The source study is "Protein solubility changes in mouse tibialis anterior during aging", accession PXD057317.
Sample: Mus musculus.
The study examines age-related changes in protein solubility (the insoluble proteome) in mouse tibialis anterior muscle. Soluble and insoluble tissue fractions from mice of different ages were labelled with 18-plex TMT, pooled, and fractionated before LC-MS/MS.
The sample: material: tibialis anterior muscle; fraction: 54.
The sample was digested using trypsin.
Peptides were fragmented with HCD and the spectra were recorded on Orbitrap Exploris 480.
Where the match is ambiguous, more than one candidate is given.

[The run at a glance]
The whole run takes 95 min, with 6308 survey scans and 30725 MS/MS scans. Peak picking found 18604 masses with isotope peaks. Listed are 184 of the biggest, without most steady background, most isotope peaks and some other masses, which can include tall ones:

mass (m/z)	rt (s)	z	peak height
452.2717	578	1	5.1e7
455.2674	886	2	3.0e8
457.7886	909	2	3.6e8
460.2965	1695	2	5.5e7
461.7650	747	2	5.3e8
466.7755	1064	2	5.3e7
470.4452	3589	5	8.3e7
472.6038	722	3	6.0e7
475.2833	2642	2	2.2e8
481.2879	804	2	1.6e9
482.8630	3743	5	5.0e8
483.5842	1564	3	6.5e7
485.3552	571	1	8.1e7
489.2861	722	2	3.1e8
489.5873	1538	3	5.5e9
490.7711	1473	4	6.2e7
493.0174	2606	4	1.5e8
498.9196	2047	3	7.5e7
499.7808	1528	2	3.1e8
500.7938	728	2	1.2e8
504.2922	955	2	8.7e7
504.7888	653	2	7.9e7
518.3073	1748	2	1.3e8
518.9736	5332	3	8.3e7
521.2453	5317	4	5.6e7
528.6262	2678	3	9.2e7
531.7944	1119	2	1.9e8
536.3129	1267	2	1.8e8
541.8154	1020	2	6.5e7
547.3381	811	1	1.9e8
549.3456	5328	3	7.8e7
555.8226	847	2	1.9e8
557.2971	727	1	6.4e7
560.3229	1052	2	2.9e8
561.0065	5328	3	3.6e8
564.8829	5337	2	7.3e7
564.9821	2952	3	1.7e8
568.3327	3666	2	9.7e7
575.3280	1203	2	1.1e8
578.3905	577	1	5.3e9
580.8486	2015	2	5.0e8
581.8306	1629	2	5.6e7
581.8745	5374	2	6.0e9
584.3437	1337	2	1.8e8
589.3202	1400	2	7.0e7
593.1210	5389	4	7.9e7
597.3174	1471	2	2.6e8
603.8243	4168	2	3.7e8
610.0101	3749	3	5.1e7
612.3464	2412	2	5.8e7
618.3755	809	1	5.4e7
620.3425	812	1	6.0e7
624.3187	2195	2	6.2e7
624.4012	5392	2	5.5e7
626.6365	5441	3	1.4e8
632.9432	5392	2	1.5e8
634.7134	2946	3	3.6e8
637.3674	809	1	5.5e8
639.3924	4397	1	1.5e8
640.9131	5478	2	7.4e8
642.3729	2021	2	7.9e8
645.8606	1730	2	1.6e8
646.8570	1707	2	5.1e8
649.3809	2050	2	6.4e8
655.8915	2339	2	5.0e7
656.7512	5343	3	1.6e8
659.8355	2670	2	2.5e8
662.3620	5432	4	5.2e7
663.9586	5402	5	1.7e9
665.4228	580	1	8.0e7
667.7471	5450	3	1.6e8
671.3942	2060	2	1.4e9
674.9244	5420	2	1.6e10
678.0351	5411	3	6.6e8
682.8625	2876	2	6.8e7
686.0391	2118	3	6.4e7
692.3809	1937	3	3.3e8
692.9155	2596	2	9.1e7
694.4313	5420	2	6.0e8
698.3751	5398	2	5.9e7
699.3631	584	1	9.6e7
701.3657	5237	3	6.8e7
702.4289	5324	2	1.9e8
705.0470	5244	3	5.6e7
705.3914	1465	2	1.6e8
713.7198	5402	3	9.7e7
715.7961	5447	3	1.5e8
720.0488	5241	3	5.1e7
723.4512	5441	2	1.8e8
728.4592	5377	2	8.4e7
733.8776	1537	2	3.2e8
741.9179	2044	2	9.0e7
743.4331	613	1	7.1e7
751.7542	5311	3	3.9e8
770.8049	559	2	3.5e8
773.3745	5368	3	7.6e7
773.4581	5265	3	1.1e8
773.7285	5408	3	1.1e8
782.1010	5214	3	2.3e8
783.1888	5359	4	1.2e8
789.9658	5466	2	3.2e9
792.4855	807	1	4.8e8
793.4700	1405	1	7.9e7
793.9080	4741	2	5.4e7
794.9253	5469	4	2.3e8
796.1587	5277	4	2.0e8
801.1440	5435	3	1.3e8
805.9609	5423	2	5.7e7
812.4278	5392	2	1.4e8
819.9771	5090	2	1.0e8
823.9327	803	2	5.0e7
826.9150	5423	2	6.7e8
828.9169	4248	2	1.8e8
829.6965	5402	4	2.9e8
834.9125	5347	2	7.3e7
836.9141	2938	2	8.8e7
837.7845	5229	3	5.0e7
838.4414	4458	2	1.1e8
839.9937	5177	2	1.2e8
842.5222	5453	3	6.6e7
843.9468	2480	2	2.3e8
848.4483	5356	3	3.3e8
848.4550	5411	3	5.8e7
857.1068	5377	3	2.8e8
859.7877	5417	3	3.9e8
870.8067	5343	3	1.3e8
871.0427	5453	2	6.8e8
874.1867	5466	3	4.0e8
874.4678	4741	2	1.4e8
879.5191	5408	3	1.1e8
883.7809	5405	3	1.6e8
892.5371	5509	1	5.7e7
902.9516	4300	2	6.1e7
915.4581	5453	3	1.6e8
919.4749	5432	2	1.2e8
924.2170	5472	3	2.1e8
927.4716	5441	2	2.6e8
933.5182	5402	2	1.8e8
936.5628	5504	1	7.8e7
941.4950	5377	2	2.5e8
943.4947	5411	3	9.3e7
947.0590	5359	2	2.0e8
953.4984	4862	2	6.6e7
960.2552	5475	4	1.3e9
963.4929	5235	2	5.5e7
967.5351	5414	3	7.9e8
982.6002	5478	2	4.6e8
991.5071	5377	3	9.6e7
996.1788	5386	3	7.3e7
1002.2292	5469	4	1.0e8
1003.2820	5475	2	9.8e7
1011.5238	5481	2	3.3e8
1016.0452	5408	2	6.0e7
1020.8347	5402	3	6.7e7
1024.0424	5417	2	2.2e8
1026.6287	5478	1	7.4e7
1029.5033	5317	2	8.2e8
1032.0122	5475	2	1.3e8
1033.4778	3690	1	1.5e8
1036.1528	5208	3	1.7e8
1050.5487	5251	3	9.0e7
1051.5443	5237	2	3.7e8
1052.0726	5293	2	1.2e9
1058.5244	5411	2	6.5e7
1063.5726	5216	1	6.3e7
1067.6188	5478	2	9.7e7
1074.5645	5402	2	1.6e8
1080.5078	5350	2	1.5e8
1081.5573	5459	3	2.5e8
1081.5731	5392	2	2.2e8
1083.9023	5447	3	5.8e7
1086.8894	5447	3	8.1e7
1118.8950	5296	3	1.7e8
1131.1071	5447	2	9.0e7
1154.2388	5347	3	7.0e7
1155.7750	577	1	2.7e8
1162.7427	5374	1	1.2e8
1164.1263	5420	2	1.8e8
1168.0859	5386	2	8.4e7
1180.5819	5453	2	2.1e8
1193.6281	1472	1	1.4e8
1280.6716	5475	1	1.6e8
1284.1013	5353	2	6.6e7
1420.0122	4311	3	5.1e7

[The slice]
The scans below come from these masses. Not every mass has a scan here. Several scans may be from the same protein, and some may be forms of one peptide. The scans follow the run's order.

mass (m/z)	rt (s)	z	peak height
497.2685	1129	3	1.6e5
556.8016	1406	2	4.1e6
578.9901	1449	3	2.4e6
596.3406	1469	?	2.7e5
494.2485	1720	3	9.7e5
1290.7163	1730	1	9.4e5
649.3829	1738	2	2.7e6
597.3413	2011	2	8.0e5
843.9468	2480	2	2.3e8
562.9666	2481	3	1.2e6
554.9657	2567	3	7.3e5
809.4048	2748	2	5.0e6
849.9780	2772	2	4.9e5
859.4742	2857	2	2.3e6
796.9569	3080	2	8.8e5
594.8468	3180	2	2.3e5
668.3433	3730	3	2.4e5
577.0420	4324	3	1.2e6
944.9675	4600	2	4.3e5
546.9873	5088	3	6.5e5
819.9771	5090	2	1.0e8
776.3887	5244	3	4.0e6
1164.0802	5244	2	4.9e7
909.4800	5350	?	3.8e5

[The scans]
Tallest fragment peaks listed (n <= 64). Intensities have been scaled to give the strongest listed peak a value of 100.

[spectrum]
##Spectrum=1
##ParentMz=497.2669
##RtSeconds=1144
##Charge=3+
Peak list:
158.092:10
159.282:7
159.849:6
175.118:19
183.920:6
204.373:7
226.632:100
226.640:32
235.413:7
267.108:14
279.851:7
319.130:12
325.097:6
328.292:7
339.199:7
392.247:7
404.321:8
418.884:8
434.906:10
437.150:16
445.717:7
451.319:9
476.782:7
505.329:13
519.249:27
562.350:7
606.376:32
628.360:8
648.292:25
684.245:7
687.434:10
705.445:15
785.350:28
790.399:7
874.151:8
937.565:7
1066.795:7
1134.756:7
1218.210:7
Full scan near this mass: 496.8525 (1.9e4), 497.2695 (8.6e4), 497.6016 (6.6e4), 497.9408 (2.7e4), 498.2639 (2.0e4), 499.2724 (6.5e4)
Rank 1: [TMTpro]-SITVHEGESAR, near certain, 99%
Peaks accounted for: y1 175.118, y5 519.249, y6 648.292, y7 785.350, b1 392.247, b2 505.329, b3 606.376, b4 705.445, y1-NH3 158.092, b4-H2O 687.434

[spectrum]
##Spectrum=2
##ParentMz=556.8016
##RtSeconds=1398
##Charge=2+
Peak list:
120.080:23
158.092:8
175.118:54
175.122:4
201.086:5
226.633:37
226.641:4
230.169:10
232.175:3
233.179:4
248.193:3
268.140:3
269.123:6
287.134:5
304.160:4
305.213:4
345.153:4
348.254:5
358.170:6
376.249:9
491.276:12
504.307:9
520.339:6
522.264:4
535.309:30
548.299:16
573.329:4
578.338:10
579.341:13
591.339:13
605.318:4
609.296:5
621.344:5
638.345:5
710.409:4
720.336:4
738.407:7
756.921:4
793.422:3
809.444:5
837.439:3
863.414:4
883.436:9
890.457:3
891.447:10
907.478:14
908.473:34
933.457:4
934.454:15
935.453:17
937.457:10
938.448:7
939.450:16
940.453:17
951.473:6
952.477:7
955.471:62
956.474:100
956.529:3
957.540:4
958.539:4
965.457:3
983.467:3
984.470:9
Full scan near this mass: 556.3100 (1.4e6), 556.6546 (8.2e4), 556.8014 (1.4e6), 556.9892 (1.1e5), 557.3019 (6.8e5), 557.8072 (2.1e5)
Rank 1: [TMTpro]-AQSFAER, near certain, 99%
Peaks accounted for: y1 175.118, y2 304.160, y4 522.264, y5 609.296, b1 376.249, b2 504.307, b3 591.339, b4 738.407, b5 809.444, y1-NH3 158.092, y2-NH3 287.134, y3-NH3 358.170, b3-H2O 573.329, a1 348.254, a4 710.409, Imm-F 120.080, intact tag 305.213

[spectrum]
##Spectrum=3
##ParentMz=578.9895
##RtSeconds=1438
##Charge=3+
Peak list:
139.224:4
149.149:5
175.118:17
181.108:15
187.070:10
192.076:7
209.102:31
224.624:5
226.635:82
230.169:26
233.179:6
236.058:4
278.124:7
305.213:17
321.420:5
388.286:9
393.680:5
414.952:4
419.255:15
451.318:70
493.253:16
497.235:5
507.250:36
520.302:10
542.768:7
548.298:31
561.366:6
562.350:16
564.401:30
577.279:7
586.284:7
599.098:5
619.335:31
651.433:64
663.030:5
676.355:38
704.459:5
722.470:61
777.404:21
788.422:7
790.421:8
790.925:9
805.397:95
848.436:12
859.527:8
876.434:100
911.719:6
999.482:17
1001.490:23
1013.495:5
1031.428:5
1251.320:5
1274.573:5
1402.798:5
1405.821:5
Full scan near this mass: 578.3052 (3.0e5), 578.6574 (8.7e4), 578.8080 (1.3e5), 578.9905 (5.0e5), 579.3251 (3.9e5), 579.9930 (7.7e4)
Rank 1: [TMTpro]-NEAGEAHASIK[TMTpro], near certain, 99%
Peaks accounted for: y1 451.318, y2 564.401, y3 651.433, y4 722.470, y5 859.527, b1 419.255, b2 548.298, b3 619.335, b4 676.355, b5 805.397, b6 876.434, b7 1013.495, b7^2 507.250, b8^2 542.768, b9^2 586.284, y4-H2O 704.459, b9-H2O^2 577.279, a2 520.302, a5 777.404, a6 848.436, internal-AH-CO 181.108, internal-GE 187.070, internal-AH 209.102, intact tag 305.213

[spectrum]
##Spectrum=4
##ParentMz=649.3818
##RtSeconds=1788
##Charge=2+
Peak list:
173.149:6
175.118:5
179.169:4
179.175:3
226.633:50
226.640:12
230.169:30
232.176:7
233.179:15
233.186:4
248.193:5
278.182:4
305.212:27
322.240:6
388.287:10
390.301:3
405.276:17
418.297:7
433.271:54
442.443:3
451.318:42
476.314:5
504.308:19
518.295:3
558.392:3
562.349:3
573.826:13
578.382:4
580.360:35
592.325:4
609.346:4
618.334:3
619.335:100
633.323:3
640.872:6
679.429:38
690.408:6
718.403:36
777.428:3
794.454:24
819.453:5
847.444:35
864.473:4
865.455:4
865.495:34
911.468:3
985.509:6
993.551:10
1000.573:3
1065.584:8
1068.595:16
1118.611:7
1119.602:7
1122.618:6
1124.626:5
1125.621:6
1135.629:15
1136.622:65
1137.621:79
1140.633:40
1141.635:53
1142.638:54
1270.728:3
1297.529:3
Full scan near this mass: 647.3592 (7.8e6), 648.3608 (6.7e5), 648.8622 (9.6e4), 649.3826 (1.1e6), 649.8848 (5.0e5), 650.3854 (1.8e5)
Rank 1: [TMTpro]-AGADVEK[TMTpro], near certain, 99%
Peaks accounted for: y1 451.318, y2 580.360, y3 679.429, y4 794.454, y5 865.495, b2 433.271, b3 504.308, b4 619.335, b5 718.403, b6 847.444, y2-H2O 562.349, y4-NH3 777.428, a2 405.276, a3 476.314, a5 690.408, a6 819.453, p-NH3^2 640.872, intact tag 305.212

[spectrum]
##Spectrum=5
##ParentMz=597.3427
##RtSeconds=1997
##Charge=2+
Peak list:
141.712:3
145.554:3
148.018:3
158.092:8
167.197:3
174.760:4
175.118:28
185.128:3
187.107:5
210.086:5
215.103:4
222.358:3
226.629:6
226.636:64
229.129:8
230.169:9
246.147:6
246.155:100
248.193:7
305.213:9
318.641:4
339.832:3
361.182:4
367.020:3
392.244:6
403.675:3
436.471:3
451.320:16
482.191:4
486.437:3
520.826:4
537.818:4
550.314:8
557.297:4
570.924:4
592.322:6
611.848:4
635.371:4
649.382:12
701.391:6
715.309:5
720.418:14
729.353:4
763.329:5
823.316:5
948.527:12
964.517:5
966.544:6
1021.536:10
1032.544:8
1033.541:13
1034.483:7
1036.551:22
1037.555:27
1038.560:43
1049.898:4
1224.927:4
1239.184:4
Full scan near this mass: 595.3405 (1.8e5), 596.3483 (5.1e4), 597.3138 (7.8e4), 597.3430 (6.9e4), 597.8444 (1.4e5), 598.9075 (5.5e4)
Rank 1: [TMTpro]-STGVALDAR, near certain, 99%
Peaks accounted for: y1 175.118, y2 246.155, y3 361.182, y7 701.391, b1 392.244, b3 550.314, b4 649.382, b5 720.418, b7 948.527, y1-NH3 158.092, y2-NH3 229.129, intact tag 305.213

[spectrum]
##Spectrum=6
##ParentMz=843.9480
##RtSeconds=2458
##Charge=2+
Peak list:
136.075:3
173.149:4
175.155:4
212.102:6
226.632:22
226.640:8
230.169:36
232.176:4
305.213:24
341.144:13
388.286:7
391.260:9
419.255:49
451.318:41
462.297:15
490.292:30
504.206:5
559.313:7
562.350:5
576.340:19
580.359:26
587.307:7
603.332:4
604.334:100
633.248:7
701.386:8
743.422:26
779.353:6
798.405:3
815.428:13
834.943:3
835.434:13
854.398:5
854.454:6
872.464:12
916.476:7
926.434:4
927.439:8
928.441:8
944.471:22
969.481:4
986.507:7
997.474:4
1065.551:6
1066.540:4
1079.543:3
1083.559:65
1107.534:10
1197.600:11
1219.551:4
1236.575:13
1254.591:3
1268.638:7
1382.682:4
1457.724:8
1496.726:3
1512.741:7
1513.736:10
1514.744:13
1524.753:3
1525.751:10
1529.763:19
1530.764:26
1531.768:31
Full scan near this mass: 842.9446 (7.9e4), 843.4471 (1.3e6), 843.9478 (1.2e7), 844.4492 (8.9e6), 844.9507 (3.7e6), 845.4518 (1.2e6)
Rank 1: [TMTpro]-NANPNEYEK[TMTpro], near certain, 99%
Peaks accounted for: y1 451.318, y2 580.359, y3 743.422, y4 872.464, y5 986.507, y6 1083.559, y7 1197.600, y8 1268.638, b1 419.255, b2 490.292, b3 604.334, b4 701.386, b5 815.428, b6 944.471, b7 1107.534, b8 1236.575, y2-H2O 562.350, y4-H2O 854.454, y5-NH3 969.481, y6-H2O 1065.551, y6-NH3 1066.540, b3-NH3 587.307, b5-NH3 798.405, b6-NH3 927.439, b8-NH3 1219.551, a1 391.260, a2 462.297, a3 576.340, a6 916.476, a7 1079.543, p-H2O^2 834.943, p-NH3^2 835.434, internal-NP 212.102, internal-PNE 341.144, internal-PNEY 504.206, internal-PNEYE 633.248, Imm-Y 136.075, intact tag 305.213, b6-NH3 isotope 928.441

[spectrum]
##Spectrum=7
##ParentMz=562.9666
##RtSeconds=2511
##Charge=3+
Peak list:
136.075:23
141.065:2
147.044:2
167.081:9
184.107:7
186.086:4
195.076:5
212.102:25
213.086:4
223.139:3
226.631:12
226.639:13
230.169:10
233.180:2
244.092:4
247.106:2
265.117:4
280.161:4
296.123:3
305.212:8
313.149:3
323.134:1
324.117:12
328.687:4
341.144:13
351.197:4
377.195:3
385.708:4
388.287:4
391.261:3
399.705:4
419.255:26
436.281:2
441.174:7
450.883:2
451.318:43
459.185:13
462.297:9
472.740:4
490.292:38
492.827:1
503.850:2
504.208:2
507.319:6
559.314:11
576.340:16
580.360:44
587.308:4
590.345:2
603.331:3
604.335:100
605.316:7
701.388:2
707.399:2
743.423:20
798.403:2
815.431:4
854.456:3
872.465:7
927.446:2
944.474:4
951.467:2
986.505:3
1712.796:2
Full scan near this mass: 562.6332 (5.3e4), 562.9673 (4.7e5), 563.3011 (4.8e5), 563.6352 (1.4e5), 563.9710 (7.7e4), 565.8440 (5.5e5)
The same neutral mass as scan 6, at another charge. Shared peaks include scan 6's b4, b5, b6, y1, y2, y3, y4 and y5.
Rank 1: [TMTpro]-NANPNEYEK[TMTpro], near certain, 99%
Peaks accounted for: y1 451.318, y2 580.360, y3 743.423, y4 872.465, y5 986.505, b1 419.255, b2 490.292, b3 604.335, b4 701.388, b5 815.431, b6 944.474, y4-H2O 854.456, b3-NH3 587.308, b5-NH3 798.403, b6-NH3 927.446, a1 391.261, a2 462.297, a3 576.340, internal-NP-CO 184.107, internal-AN 186.086, internal-NP 212.102, internal-NE 244.092, internal-PNE-H2O 323.134, internal-PNE 341.144, internal-PNEY 504.208, Imm-Y 136.075, intact tag 305.212

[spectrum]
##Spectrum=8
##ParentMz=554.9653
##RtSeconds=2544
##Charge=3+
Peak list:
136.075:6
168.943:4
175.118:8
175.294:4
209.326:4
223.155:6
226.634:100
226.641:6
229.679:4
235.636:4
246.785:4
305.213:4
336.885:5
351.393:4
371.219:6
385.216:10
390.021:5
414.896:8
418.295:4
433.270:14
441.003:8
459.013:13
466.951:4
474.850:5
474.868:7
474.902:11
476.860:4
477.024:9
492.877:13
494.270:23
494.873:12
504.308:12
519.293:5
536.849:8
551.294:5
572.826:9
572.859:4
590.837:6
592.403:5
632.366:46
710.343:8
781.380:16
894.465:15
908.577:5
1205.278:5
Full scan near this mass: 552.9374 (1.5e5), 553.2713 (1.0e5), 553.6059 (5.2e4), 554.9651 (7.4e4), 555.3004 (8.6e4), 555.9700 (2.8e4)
Rank 1: [TMTpro]-QAQHLATDVGYR, near certain, 99%
Peaks accounted for: y1 175.118, y4 494.270, y6 710.343, y7 781.380, y8 894.465, b1 433.270, b2 504.308, b3 632.366, b4^2 385.216, Imm-Y 136.075, intact tag 305.213

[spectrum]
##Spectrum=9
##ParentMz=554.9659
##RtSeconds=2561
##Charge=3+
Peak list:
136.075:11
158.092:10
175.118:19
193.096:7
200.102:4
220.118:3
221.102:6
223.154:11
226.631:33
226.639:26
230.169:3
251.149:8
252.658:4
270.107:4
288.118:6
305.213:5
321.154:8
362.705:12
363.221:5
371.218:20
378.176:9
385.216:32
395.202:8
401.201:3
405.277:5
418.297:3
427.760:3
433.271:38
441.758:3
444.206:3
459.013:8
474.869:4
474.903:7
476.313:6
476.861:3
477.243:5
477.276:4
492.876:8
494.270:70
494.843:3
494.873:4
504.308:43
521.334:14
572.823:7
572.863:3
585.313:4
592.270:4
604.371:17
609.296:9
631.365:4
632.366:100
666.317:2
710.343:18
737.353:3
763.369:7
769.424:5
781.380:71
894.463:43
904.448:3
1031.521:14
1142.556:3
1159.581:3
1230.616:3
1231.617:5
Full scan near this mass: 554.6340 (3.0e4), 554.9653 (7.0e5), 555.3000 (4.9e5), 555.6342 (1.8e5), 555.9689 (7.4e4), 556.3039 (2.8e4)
The same precursor as scan 8 and at about the same time. Recurring here: that scan's b2, b3, b4^2, y1, y4, y6, y7 and y8.
Rank 1: [TMTpro]-QAQHLATDVGYR, near certain, 99%
Peaks accounted for: y1 175.118, y3 395.202, y4 494.270, y5 609.296, y6 710.343, y7 781.380, y8 894.463, y9 1031.521, y10 1159.581, y11 1230.616, b1 433.271, b2 504.308, b3 632.366, b4 769.424, b4^2 385.216, b5^2 441.758, b6^2 477.276, b8^2 585.313, y1-NH3 158.092, y2-NH3 321.154, y3-NH3 378.176, y4-NH3 477.243, y5-NH3 592.270, y7-H2O 763.369, y10-NH3 1142.556, a1 405.277, a2 476.313, a3 604.371, internal-AQ 200.102, internal-HL-CO 223.154, internal-HL 251.149, internal-ATD-H2O 270.107, internal-ATD 288.118, internal-LATD 401.201, Imm-Y 136.075, intact tag 305.213, y11 isotope 1231.617

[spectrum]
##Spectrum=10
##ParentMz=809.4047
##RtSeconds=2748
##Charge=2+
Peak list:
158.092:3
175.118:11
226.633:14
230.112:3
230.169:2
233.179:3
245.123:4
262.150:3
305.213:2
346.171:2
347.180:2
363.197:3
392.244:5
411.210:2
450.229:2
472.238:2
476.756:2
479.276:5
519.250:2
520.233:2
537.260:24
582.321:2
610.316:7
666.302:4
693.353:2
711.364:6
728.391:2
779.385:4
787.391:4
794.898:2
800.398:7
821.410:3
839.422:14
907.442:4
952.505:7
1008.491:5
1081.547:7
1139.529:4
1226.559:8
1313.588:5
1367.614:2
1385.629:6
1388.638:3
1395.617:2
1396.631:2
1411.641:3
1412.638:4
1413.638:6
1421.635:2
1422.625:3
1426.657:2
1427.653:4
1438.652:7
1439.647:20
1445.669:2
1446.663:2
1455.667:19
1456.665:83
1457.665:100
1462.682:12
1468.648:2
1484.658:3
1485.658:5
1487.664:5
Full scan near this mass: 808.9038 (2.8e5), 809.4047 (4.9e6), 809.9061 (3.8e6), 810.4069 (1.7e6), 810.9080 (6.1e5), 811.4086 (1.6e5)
Rank 1: [TMTpro]-SSMTQLESSTSR, near certain, 99%
Peaks accounted for: y1 175.118, y2 262.150, y3 363.197, y4 450.229, y5 537.260, y6 666.302, y7 779.385, y8 907.442, y9 1008.491, y10 1139.529, y11 1226.559, b1 392.244, b2 479.276, b3 610.316, b4 711.364, b5 839.422, b6 952.505, b7 1081.547, y1-NH3 158.092, y2-NH3 245.123, y3-NH3 346.171, y5-H2O 519.250, y5-NH3 520.233, b4-H2O 693.353, b5-H2O 821.410, b11-NH3 1426.657, a3 582.321, p-H2O^2 800.398, internal-TQLE 472.238, intact tag 305.213

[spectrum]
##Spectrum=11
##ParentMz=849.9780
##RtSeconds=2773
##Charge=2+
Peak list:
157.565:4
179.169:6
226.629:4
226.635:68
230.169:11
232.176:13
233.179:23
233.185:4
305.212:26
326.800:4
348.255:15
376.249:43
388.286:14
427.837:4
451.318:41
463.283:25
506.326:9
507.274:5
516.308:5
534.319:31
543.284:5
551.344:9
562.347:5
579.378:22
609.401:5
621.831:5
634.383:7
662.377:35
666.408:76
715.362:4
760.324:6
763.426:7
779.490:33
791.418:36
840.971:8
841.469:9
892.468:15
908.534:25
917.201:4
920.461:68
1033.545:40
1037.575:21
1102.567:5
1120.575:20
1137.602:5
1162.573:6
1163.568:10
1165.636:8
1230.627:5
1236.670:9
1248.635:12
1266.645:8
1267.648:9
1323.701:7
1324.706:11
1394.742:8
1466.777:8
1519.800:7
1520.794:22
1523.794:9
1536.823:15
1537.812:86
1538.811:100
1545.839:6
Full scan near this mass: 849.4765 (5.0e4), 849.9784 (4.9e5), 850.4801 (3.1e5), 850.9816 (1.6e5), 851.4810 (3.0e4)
Rank 1: [TMTpro]-ASAQEEISQK[TMTpro], near certain, 99%
Peaks accounted for: y1 451.318, y2 579.378, y3 666.408, y4 779.490, y5 908.534, y6 1037.575, y7 1165.636, y8 1236.670, y9 1323.701, b1 376.249, b2 463.283, b3 534.319, b4 662.377, b5 791.418, b6 920.461, b7 1033.545, b8 1120.575, b9 1248.635, y2-NH3 562.347, b3-H2O 516.308, b8-H2O 1102.567, b9-H2O 1230.627, a1 348.255, a3 506.326, a4 634.383, a5 763.426, a6 892.468, p-H2O^2 840.971, p-NH3^2 841.469, intact tag 305.212, y9 isotope 1324.706

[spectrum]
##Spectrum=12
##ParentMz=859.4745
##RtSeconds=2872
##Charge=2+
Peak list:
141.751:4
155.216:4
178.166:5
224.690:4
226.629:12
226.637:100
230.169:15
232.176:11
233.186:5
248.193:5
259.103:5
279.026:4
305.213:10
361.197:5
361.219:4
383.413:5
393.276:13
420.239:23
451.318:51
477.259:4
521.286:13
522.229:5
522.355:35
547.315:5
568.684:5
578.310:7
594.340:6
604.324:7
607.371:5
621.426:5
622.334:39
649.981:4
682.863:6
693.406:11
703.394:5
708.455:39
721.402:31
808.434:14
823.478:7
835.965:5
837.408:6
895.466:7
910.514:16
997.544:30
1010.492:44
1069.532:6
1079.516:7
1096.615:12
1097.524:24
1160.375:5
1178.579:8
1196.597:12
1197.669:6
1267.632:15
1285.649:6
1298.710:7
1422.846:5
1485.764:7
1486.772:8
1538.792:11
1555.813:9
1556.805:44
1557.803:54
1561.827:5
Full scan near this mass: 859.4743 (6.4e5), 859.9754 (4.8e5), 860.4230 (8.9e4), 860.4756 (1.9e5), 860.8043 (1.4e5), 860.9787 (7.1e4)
Rank 1: [TMTpro]-DTTVSSDSVAK[TMTpro], near certain, 99%
Peaks accounted for: y1 451.318, y2 522.355, y3 621.426, y4 708.455, y5 823.478, y6 910.514, y7 997.544, y8 1096.615, y9 1197.669, y10 1298.710, b1 420.239, b2 521.286, b3 622.334, b4 721.402, b5 808.434, b6 895.466, b7 1010.492, b8 1097.524, b9 1196.597, b10 1267.632, b3-H2O 604.324, b4-H2O 703.394, b8-H2O 1079.516, b9-H2O 1178.579, a3 594.340, a4 693.406, a8 1069.532, intact tag 305.213

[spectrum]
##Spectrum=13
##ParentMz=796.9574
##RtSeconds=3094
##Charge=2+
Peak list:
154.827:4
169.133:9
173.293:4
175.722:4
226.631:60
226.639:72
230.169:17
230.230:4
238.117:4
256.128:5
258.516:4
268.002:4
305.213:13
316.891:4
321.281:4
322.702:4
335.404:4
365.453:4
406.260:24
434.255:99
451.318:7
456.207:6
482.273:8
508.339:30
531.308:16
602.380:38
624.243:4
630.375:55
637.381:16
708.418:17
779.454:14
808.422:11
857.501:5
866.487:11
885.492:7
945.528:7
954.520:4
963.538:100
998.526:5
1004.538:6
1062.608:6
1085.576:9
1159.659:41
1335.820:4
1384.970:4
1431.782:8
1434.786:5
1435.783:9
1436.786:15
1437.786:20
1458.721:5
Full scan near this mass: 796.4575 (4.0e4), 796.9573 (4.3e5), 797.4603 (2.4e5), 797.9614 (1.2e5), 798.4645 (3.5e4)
Rank 1: [TMTpro]-EPVPSAAEGK[TMTpro], near certain, 99%
Peaks accounted for: y1 451.318, y2 508.339, y3 637.381, y4 708.418, y5 779.454, y6 866.487, y7 963.538, y7^2 482.273, y8 1062.608, y9 1159.659, b1 434.255, b2 531.308, b3 630.375, b6 885.492, b8 1085.576, y7-H2O 945.528, a1 406.260, a3 602.380, a6 857.501, internal-PSA-H2O 238.117, internal-PSA 256.128, internal-PSAAE 456.207, intact tag 305.213

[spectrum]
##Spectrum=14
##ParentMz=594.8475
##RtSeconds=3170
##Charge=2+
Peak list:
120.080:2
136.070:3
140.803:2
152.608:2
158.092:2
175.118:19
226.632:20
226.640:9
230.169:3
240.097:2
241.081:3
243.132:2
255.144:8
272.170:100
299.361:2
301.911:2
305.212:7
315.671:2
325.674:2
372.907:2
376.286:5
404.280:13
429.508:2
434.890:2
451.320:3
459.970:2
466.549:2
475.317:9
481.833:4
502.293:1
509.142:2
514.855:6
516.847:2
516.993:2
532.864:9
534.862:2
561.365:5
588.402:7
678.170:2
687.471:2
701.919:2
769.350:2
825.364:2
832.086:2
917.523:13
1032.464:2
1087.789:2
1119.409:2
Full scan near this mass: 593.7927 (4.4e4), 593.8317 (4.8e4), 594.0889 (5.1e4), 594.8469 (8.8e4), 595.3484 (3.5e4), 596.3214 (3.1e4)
Rank 1: [TMTpro]-VAIVDDPR, near certain, 99%
Peaks accounted for: y1 175.118, y2 272.170, b1 404.280, b2 475.317, b3 588.402, b4 687.471, b6 917.523, y1-NH3 158.092, y2-NH3 255.144, a1 376.286, intact tag 305.212

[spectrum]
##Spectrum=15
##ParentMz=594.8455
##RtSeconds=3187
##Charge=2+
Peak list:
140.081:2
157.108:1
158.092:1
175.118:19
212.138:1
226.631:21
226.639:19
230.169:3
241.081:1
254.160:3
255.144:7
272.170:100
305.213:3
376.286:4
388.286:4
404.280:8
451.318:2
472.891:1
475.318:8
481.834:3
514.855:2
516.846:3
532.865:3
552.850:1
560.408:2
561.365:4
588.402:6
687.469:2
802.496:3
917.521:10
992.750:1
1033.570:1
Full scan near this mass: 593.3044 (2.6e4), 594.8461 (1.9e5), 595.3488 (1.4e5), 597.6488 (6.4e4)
Same precursor as scan 14 and at about the same time. The peaks in common include that scan's b1, b2, b3, b4, b6, y1 and y2.
Rank 1: [TMTpro]-VAIVDDPR, near certain, 99%
Peaks accounted for: y1 175.118, y2 272.170, b1 404.280, b2 475.318, b3 588.402, b4 687.469, b5 802.496, b6 917.521, y1-H2O 157.108, y1-NH3 158.092, y2-H2O 254.160, y2-NH3 255.144, a1 376.286, a3 560.408, intact tag 305.213

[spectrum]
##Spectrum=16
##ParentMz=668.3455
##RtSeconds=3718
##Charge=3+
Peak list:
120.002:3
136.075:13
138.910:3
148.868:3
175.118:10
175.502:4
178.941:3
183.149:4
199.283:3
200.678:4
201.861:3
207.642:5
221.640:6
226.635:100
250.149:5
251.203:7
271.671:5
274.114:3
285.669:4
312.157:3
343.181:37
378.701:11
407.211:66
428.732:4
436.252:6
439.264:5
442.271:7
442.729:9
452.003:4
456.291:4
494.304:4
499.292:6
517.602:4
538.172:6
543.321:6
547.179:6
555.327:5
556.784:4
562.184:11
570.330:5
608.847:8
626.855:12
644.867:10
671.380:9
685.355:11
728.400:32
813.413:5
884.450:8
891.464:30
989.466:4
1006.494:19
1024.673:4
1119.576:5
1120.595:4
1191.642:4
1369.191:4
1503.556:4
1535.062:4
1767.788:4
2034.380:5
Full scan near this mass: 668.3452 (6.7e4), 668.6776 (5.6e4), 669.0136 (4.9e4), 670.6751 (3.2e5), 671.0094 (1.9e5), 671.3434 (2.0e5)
Rank 1: [TMTpro]-HGADAGALDYGGASPLAR, near certain, 99%
Peaks accounted for: y1 175.118, y4 456.291, y5 543.321, y7 671.380, y8 728.400, y9 891.464, y10 1006.494, y11 1119.576, b1 442.271, b1^2 221.640, b2 499.292, b2^2 250.149, b3 570.330, b3^2 285.669, b4 685.355, b4^2 343.181, b5^2 378.701, b6 813.413, b6^2 407.211, b7 884.450, b7^2 442.729, b9^2 556.784, y4-NH3 439.264, y10-NH3 989.466, Imm-Y 136.075, y11 isotope 1120.595

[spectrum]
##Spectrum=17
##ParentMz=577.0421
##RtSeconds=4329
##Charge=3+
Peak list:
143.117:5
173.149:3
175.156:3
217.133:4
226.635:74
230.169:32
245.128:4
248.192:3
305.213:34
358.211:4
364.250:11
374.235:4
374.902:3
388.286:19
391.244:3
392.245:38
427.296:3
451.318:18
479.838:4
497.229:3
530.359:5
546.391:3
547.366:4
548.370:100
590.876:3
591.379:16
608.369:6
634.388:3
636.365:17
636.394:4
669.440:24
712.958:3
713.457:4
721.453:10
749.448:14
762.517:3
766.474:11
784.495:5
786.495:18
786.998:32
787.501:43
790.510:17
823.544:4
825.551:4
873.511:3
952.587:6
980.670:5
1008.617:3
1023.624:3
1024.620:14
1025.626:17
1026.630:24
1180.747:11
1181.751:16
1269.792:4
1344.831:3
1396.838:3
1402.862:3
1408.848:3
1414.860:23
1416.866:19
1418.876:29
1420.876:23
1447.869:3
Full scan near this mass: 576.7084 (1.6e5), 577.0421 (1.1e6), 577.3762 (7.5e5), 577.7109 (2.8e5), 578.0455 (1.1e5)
Rank 1: [TMTpro]-SPFLK[TMTpro]PK[TMTpro], near certain, 99%
Peaks accounted for: y1 451.318, y2 548.370, y3 980.670, y6^2 669.440, b1 392.245, b3 636.365, b4 749.448, b5 1181.751, b5^2 591.379, y2-H2O 530.359, a1 364.250, a3 608.369, a4 721.453, internal-PFL 358.211, internal-PFLK[TMTpro] 790.510, intact tag 305.213

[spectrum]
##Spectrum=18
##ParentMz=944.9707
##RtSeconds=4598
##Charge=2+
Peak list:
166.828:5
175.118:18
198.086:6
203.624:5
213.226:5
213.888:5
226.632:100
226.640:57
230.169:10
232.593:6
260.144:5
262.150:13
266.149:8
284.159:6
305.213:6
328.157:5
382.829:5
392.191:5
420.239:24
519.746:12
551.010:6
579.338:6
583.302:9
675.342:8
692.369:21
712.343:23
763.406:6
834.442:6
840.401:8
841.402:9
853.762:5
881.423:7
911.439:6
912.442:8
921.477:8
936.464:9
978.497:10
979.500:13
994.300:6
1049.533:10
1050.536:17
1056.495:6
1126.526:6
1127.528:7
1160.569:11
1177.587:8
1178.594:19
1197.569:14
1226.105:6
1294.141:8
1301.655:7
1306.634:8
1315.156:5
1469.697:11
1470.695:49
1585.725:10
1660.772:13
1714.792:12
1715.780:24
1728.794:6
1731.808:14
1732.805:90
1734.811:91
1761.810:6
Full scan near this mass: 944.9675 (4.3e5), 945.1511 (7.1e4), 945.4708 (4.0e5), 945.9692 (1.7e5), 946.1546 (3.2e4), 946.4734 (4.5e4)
Rank 1: [TMTpro]-DYEQAGSAAPSVFSR, near certain, 99%
Peaks accounted for: y1 175.118, y2 262.150, y6 692.369, y7 763.406, y8 834.442, y9 921.477, y10 978.497, y11 1049.533, y12 1177.587, y13 1306.634, y14 1469.697, b1 420.239, b2 583.302, b3 712.343, b4 840.401, b5 911.439, b8 1126.526, b9 1197.569, y3-NH3 392.191, y6-NH3 675.342, y12-NH3 1160.569, internal-PSV-H2O 266.149, internal-PSV 284.159, intact tag 305.213, b8 isotope 1127.528

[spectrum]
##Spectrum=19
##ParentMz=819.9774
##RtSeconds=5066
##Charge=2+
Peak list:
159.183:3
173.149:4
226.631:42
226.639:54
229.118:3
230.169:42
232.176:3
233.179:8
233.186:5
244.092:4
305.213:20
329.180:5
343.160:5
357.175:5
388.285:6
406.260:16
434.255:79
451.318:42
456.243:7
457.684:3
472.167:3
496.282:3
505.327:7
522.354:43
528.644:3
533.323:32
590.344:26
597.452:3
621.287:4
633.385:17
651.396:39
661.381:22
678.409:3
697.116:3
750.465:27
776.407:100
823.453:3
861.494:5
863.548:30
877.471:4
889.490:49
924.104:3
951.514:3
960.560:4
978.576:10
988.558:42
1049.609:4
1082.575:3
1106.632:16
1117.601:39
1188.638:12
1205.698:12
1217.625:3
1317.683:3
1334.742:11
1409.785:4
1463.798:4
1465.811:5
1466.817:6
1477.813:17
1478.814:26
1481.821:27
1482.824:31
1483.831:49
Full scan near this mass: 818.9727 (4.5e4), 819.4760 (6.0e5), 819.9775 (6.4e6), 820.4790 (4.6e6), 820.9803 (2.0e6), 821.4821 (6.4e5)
Rank 1: [TMTpro]-EVGADLVEAK[TMTpro], near certain, 99%
Peaks accounted for: y1 451.318, y2 522.354, y3 651.396, y4 750.465, y5 863.548, y6 978.576, y7 1049.609, y8 1106.632, y9 1205.698, b1 434.255, b2 533.323, b3 590.344, b4 661.381, b5 776.407, b6 889.490, b7 988.558, b8 1117.601, b9 1188.638, y3-H2O 633.385, y6-H2O 960.560, a1 406.260, a2 505.327, a6 861.494, internal-DL 229.118, internal-GAD 244.092, internal-VGAD 343.160, internal-GADL 357.175, intact tag 305.213

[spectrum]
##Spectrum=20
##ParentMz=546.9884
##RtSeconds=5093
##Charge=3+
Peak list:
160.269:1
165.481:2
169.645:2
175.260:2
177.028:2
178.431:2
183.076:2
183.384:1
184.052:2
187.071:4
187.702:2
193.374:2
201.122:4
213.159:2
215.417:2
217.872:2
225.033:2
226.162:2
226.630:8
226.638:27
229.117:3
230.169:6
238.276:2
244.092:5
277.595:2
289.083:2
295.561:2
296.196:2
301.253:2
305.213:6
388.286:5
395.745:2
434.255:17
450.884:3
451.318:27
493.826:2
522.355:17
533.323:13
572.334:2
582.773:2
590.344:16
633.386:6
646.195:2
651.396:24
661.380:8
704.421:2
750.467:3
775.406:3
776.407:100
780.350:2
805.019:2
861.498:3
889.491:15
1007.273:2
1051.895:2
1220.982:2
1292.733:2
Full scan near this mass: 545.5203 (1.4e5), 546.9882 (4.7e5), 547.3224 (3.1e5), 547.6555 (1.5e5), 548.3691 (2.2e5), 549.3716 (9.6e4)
Same neutral mass as scan 19, at another charge and at about the same time. Shared peaks include that scan's b3, b4, b5, b6, y1, y2, y3 and y4.
Rank 1: [TMTpro]-EVGADLVEAK[TMTpro], near certain, 99%
Peaks accounted for: y1 451.318, y1^2 226.162, y2 522.355, y3 651.396, y4 750.467, b1 434.255, b2 533.323, b3 590.344, b4 661.380, b5 776.407, b6 889.491, y3-H2O 633.386, b3-H2O 572.334, a6 861.498, internal-AD 187.071, internal-DL-CO 201.122, internal-LV 213.159, internal-DL 229.117, internal-GAD 244.092, intact tag 305.213

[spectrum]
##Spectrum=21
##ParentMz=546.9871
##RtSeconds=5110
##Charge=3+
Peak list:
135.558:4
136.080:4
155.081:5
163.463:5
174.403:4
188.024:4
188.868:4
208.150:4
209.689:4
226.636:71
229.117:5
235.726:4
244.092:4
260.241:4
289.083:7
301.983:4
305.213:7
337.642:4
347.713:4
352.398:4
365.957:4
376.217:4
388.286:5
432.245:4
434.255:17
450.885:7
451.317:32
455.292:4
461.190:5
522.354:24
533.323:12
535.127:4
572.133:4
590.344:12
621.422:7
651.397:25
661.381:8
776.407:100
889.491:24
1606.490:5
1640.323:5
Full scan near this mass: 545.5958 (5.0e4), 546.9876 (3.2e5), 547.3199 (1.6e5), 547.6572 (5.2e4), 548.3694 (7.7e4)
The same neutral mass as scan 19, at another charge. Shared peaks include scan 19's b2, b3, b4, b5, b6, y1, y2 and y3.
Rank 1: [TMTpro]-EVGADLVEAK[TMTpro], near certain, 99%
Peaks accounted for: y1 451.317, y2 522.354, y3 651.397, b1 434.255, b2 533.323, b3 590.344, b4 661.381, b5 776.407, b6 889.491, internal-DL 229.117, internal-GAD 244.092, intact tag 305.213

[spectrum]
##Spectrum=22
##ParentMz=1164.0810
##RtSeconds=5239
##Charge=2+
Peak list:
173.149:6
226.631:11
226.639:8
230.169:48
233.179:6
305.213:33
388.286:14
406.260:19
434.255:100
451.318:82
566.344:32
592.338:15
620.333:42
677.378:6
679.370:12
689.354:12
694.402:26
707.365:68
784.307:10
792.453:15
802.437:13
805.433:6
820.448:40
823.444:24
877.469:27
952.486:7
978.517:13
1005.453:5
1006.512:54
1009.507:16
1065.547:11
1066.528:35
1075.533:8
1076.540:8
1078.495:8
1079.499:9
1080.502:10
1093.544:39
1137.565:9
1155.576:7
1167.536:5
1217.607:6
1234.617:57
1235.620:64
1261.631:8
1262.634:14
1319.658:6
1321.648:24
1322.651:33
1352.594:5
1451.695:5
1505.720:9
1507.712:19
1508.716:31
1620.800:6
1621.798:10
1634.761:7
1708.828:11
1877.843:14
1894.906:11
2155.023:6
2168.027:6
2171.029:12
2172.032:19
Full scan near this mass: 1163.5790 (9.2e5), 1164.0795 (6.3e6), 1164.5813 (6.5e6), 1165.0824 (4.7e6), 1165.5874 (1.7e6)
Rank 1: [TMTpro]-EWSLGESPAGGEEQDK[TMTpro], near certain, 99%
Peaks accounted for: y1 451.318, y2 566.344, y3 694.402, y4 823.444, y5 952.486, y6 1009.507, y7 1066.528, y8 1137.565, y9 1234.617, y10 1321.648, y12 1507.712, y13 1620.800, b1 434.255, b2 620.333, b3 707.365, b4 820.448, b5 877.469, b6 1006.512, b7 1093.544, b9 1261.631, y3-NH3 677.378, y4-H2O 805.433, b3-H2O 689.354, b4-H2O 802.437, b7-H2O 1075.533, a1 406.260, a2 592.338, a3 679.370, a4 792.453, a6 978.517, a7 1065.547, p-NH3^2 1155.576, intact tag 305.213, b7-H2O isotope 1076.540, y9 isotope 1235.620, y10 isotope 1322.651, y12 isotope 1508.716, y13 isotope 1621.798

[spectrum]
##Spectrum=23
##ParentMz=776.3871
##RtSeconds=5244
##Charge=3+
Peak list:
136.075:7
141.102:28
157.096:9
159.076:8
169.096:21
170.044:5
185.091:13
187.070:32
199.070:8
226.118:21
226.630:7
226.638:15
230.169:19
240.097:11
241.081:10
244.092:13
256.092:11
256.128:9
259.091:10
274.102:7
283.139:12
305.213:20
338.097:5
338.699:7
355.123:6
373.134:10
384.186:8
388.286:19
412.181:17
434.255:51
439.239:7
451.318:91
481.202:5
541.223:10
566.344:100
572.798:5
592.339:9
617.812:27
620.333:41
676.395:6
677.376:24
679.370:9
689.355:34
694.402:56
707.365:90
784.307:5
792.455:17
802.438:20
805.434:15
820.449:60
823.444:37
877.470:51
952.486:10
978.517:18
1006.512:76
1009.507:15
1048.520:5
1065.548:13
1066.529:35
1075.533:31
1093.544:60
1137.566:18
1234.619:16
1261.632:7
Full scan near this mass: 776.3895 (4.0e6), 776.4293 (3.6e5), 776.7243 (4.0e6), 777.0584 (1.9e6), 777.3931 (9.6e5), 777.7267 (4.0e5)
The same neutral mass as scan 22, at another charge and at about the same time. Shared peaks include that scan's y2, y3, y4, y5, y6, y7, y8 and y9.
Rank 1: [TMTpro]-EWSLGESPAGGEEQDK[TMTpro], near certain, 99%
Peaks accounted for: y1 451.318, y2 566.344, y3 694.402, y4 823.444, y5 952.486, y6 1009.507, y7 1066.529, y8 1137.566, y9 1234.619, y9^2 617.812, b1 434.255, b2 620.333, b3 707.365, b4 820.449, b5 877.470, b6 1006.512, b7 1093.544, b9 1261.632, y3-H2O 676.395, y3-NH3 677.376, y3-H2O^2 338.699, y4-H2O 805.434, y7-H2O 1048.520, b3-H2O 689.355, b4-H2O 802.438, b7-H2O 1075.533, a2 592.339, a3 679.370, a4 792.455, a6 978.517, a7 1065.548, internal-PA-CO 141.102, internal-SP-CO 157.096, internal-GE-CO 159.076, internal-PA 169.096, internal-SP 185.091, internal-GE 187.070, internal-PAG 226.118, internal-EE-H2O 241.081, internal-QD 244.092, internal-GES-H2O 256.092, internal-SPA 256.128, internal-EE 259.091, internal-GES 274.102, internal-PAGG 283.139, internal-EQD-H2O 355.123, internal-EQD 373.134, internal-PAGGE 412.181, internal-PAGGEE 541.223, intact tag 305.213

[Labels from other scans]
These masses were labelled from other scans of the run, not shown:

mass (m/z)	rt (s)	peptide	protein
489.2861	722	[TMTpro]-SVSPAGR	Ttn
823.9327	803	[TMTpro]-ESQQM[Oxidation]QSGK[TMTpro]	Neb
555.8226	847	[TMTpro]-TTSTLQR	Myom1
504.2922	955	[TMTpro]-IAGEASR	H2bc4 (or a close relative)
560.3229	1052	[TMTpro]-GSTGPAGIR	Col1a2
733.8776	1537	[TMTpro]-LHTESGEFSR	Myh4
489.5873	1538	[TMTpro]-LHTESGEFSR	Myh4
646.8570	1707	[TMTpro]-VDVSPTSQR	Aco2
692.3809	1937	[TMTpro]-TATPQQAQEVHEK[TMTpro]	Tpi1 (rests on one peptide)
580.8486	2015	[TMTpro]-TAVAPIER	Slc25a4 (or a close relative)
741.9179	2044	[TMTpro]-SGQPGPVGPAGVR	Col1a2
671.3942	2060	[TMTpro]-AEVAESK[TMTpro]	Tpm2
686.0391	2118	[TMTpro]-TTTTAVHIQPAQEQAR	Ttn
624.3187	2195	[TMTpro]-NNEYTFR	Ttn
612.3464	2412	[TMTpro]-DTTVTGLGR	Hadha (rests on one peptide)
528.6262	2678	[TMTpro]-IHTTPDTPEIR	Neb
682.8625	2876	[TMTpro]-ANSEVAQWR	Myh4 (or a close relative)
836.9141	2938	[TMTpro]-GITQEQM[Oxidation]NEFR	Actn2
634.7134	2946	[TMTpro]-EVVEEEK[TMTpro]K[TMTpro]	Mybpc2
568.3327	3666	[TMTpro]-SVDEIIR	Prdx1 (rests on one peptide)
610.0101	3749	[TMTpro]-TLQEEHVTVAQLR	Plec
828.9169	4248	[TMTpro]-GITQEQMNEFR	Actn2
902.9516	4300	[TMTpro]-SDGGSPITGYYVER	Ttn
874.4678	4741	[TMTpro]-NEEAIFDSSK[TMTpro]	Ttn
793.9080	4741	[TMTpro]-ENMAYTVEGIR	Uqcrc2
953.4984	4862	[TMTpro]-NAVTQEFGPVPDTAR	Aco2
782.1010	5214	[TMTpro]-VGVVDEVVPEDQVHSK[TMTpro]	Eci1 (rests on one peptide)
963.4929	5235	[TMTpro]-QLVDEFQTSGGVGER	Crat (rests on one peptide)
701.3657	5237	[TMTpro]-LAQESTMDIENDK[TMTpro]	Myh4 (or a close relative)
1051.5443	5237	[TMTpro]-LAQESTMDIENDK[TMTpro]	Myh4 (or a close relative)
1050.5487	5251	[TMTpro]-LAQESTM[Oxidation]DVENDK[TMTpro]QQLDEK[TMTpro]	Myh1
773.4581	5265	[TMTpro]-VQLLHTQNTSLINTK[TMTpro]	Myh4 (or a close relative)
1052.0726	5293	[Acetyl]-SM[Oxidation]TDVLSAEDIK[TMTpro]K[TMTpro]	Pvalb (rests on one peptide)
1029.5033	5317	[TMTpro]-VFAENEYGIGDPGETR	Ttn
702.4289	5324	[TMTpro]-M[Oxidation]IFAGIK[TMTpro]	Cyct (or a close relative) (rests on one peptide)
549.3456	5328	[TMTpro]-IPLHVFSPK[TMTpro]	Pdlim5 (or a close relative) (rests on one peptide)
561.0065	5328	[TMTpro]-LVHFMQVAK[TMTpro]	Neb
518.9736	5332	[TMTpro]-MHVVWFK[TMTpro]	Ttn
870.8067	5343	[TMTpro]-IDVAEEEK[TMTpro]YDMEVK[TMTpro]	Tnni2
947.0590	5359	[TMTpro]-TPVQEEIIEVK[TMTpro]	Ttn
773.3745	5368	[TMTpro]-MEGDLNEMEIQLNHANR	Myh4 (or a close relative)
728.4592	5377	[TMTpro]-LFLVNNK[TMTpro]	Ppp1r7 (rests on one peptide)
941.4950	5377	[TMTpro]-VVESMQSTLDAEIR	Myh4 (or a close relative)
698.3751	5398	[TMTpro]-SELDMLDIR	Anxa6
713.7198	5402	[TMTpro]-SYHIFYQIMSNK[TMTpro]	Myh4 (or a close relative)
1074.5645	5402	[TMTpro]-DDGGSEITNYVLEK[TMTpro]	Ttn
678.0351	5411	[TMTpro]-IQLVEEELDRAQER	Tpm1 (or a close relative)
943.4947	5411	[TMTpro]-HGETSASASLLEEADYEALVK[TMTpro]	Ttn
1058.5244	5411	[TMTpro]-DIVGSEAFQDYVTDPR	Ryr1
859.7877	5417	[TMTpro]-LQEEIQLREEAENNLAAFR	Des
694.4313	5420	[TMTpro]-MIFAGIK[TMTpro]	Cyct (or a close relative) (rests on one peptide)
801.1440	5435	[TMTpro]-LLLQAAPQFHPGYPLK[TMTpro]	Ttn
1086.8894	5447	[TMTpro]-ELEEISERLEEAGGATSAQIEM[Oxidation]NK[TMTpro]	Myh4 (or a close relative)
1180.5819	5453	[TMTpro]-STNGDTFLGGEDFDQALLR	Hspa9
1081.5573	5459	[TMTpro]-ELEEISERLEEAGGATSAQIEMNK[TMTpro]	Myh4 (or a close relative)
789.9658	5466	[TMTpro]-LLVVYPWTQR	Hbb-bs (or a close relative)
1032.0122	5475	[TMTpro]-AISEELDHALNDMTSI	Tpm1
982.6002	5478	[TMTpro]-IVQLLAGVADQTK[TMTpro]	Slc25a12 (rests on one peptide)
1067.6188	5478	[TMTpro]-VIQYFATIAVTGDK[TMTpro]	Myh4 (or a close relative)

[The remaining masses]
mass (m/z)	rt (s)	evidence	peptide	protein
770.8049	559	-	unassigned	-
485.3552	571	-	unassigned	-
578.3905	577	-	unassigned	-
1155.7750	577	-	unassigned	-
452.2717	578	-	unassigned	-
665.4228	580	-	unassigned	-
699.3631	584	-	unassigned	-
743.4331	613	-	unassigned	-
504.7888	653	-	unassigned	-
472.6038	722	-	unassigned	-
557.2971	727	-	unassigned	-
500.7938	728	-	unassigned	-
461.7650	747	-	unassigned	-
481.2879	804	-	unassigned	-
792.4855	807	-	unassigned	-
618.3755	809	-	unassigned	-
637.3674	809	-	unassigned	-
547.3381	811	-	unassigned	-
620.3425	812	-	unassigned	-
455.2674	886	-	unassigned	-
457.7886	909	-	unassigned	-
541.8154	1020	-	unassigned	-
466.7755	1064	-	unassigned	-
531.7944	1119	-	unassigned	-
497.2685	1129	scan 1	[TMTpro]-SITVHEGESAR	Ttn
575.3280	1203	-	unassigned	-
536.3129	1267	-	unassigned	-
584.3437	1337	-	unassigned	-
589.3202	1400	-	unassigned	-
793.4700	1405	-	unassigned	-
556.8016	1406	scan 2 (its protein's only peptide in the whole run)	[TMTpro]-AQSFAER	Prpsap2 (rests on one peptide)
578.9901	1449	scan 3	[TMTpro]-NEAGEAHASIK[TMTpro]	Mybpc1
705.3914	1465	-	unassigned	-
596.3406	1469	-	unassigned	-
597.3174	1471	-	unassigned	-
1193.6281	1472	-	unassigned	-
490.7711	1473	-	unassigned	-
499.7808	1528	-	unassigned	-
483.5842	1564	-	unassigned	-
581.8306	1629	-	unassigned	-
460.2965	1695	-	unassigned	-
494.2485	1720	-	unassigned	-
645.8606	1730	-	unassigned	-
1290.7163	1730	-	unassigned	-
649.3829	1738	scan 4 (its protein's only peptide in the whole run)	[TMTpro]-AGADVEK[TMTpro]	Uroc1 (rests on one peptide)
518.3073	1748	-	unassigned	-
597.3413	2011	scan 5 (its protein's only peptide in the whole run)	[TMTpro]-STGVALDAR	Gbf1 (rests on one peptide)
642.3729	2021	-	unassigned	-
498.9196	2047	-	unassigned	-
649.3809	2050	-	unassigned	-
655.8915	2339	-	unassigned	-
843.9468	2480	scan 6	[TMTpro]-NANPNEYEK[TMTpro]	Mybpc1
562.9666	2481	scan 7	[TMTpro]-NANPNEYEK[TMTpro]	Mybpc1
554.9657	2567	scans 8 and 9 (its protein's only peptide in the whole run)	[TMTpro]-QAQHLATDVGYR	Nrap (rests on one peptide)
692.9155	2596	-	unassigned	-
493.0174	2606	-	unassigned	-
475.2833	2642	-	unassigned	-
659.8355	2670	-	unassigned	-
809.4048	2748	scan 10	[TMTpro]-SSMTQLESSTSR	Ttn
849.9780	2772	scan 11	[TMTpro]-ASAQEEISQK[TMTpro]	Ttn
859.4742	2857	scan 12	[TMTpro]-DTTVSSDSVAK[TMTpro]	Ttn
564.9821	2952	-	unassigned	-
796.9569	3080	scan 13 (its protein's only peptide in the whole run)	[TMTpro]-EPVPSAAEGK[TMTpro]	Cavin2 (rests on one peptide)
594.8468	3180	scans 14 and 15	[TMTpro]-VAIVDDPR	Mybpc1
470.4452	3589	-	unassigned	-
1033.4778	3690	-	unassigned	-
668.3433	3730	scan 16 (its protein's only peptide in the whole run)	[TMTpro]-HGADAGALDYGGASPLAR	Asb18 (rests on one peptide)
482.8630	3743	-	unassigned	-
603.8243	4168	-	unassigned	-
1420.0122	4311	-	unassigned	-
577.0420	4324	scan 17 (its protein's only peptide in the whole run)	[TMTpro]-SPFLK[TMTpro]PK[TMTpro]	Fyco1 (rests on one peptide)
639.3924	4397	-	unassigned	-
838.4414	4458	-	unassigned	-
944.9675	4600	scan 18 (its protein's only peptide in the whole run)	[TMTpro]-DYEQAGSAAPSVFSR	Mustn1 (rests on one peptide)
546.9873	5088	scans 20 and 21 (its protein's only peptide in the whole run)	[TMTpro]-EVGADLVEAK[TMTpro]	Ampd1 (rests on one peptide)
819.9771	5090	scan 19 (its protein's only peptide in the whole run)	[TMTpro]-EVGADLVEAK[TMTpro]	Ampd1 (rests on one peptide)
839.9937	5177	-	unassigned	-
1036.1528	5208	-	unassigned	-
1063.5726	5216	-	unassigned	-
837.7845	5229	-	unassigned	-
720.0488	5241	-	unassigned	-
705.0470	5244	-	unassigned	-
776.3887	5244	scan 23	[TMTpro]-EWSLGESPAGGEEQDK[TMTpro]	Mybpc1
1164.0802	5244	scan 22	[TMTpro]-EWSLGESPAGGEEQDK[TMTpro]	Mybpc1
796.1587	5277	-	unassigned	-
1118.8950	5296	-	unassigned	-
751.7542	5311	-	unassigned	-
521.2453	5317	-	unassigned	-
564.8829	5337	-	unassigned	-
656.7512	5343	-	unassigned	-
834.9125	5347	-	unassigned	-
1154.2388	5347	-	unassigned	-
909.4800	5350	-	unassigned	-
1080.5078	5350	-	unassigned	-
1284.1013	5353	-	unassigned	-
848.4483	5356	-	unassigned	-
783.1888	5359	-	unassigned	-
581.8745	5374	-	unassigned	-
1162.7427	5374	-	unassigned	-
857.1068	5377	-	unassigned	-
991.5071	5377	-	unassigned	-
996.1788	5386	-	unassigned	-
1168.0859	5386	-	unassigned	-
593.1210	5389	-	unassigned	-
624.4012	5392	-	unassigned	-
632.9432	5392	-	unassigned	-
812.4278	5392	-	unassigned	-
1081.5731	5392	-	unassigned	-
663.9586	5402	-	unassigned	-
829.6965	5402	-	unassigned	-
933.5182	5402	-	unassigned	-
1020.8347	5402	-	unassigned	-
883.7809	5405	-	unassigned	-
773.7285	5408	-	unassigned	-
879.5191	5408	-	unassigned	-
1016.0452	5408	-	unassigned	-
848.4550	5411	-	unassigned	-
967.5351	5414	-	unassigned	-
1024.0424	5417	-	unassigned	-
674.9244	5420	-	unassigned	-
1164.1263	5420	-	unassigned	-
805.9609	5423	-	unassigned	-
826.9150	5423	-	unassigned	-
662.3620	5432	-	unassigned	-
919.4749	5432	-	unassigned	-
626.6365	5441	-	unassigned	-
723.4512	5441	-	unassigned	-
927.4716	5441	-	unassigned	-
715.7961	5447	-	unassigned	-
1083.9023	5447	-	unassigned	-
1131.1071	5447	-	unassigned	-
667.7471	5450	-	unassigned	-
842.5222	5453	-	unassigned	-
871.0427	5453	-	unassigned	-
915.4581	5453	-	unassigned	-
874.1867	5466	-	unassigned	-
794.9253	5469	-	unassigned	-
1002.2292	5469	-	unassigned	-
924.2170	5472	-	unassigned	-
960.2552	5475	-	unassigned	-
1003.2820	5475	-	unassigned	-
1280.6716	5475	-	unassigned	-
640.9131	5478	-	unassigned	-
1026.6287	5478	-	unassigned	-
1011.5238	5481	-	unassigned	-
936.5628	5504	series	probably an ethoxylated polymer, one of a series 44.026 Da apart in neutral mass	-
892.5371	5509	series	probably an ethoxylated polymer, one of a series 44.026 Da apart in neutral mass	-

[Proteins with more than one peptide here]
- Scans 1, 10, 11 and 12: 4 peptides of Titin (Ttn, A2ASS6). These scans cover residues 34358-34368, 34649-34659, 34755-34764 and 35096-35107 of its 35213 residues.
- Scans 3, 6, 7, 14, 15, 22 and 23: 4 peptides of Myosin-binding protein C, slow-type (Mybpc1, A0A571BEN1). These scans cover residues 21-36, 203-211, 590-600 and 1054-1061 of its 1139 residues.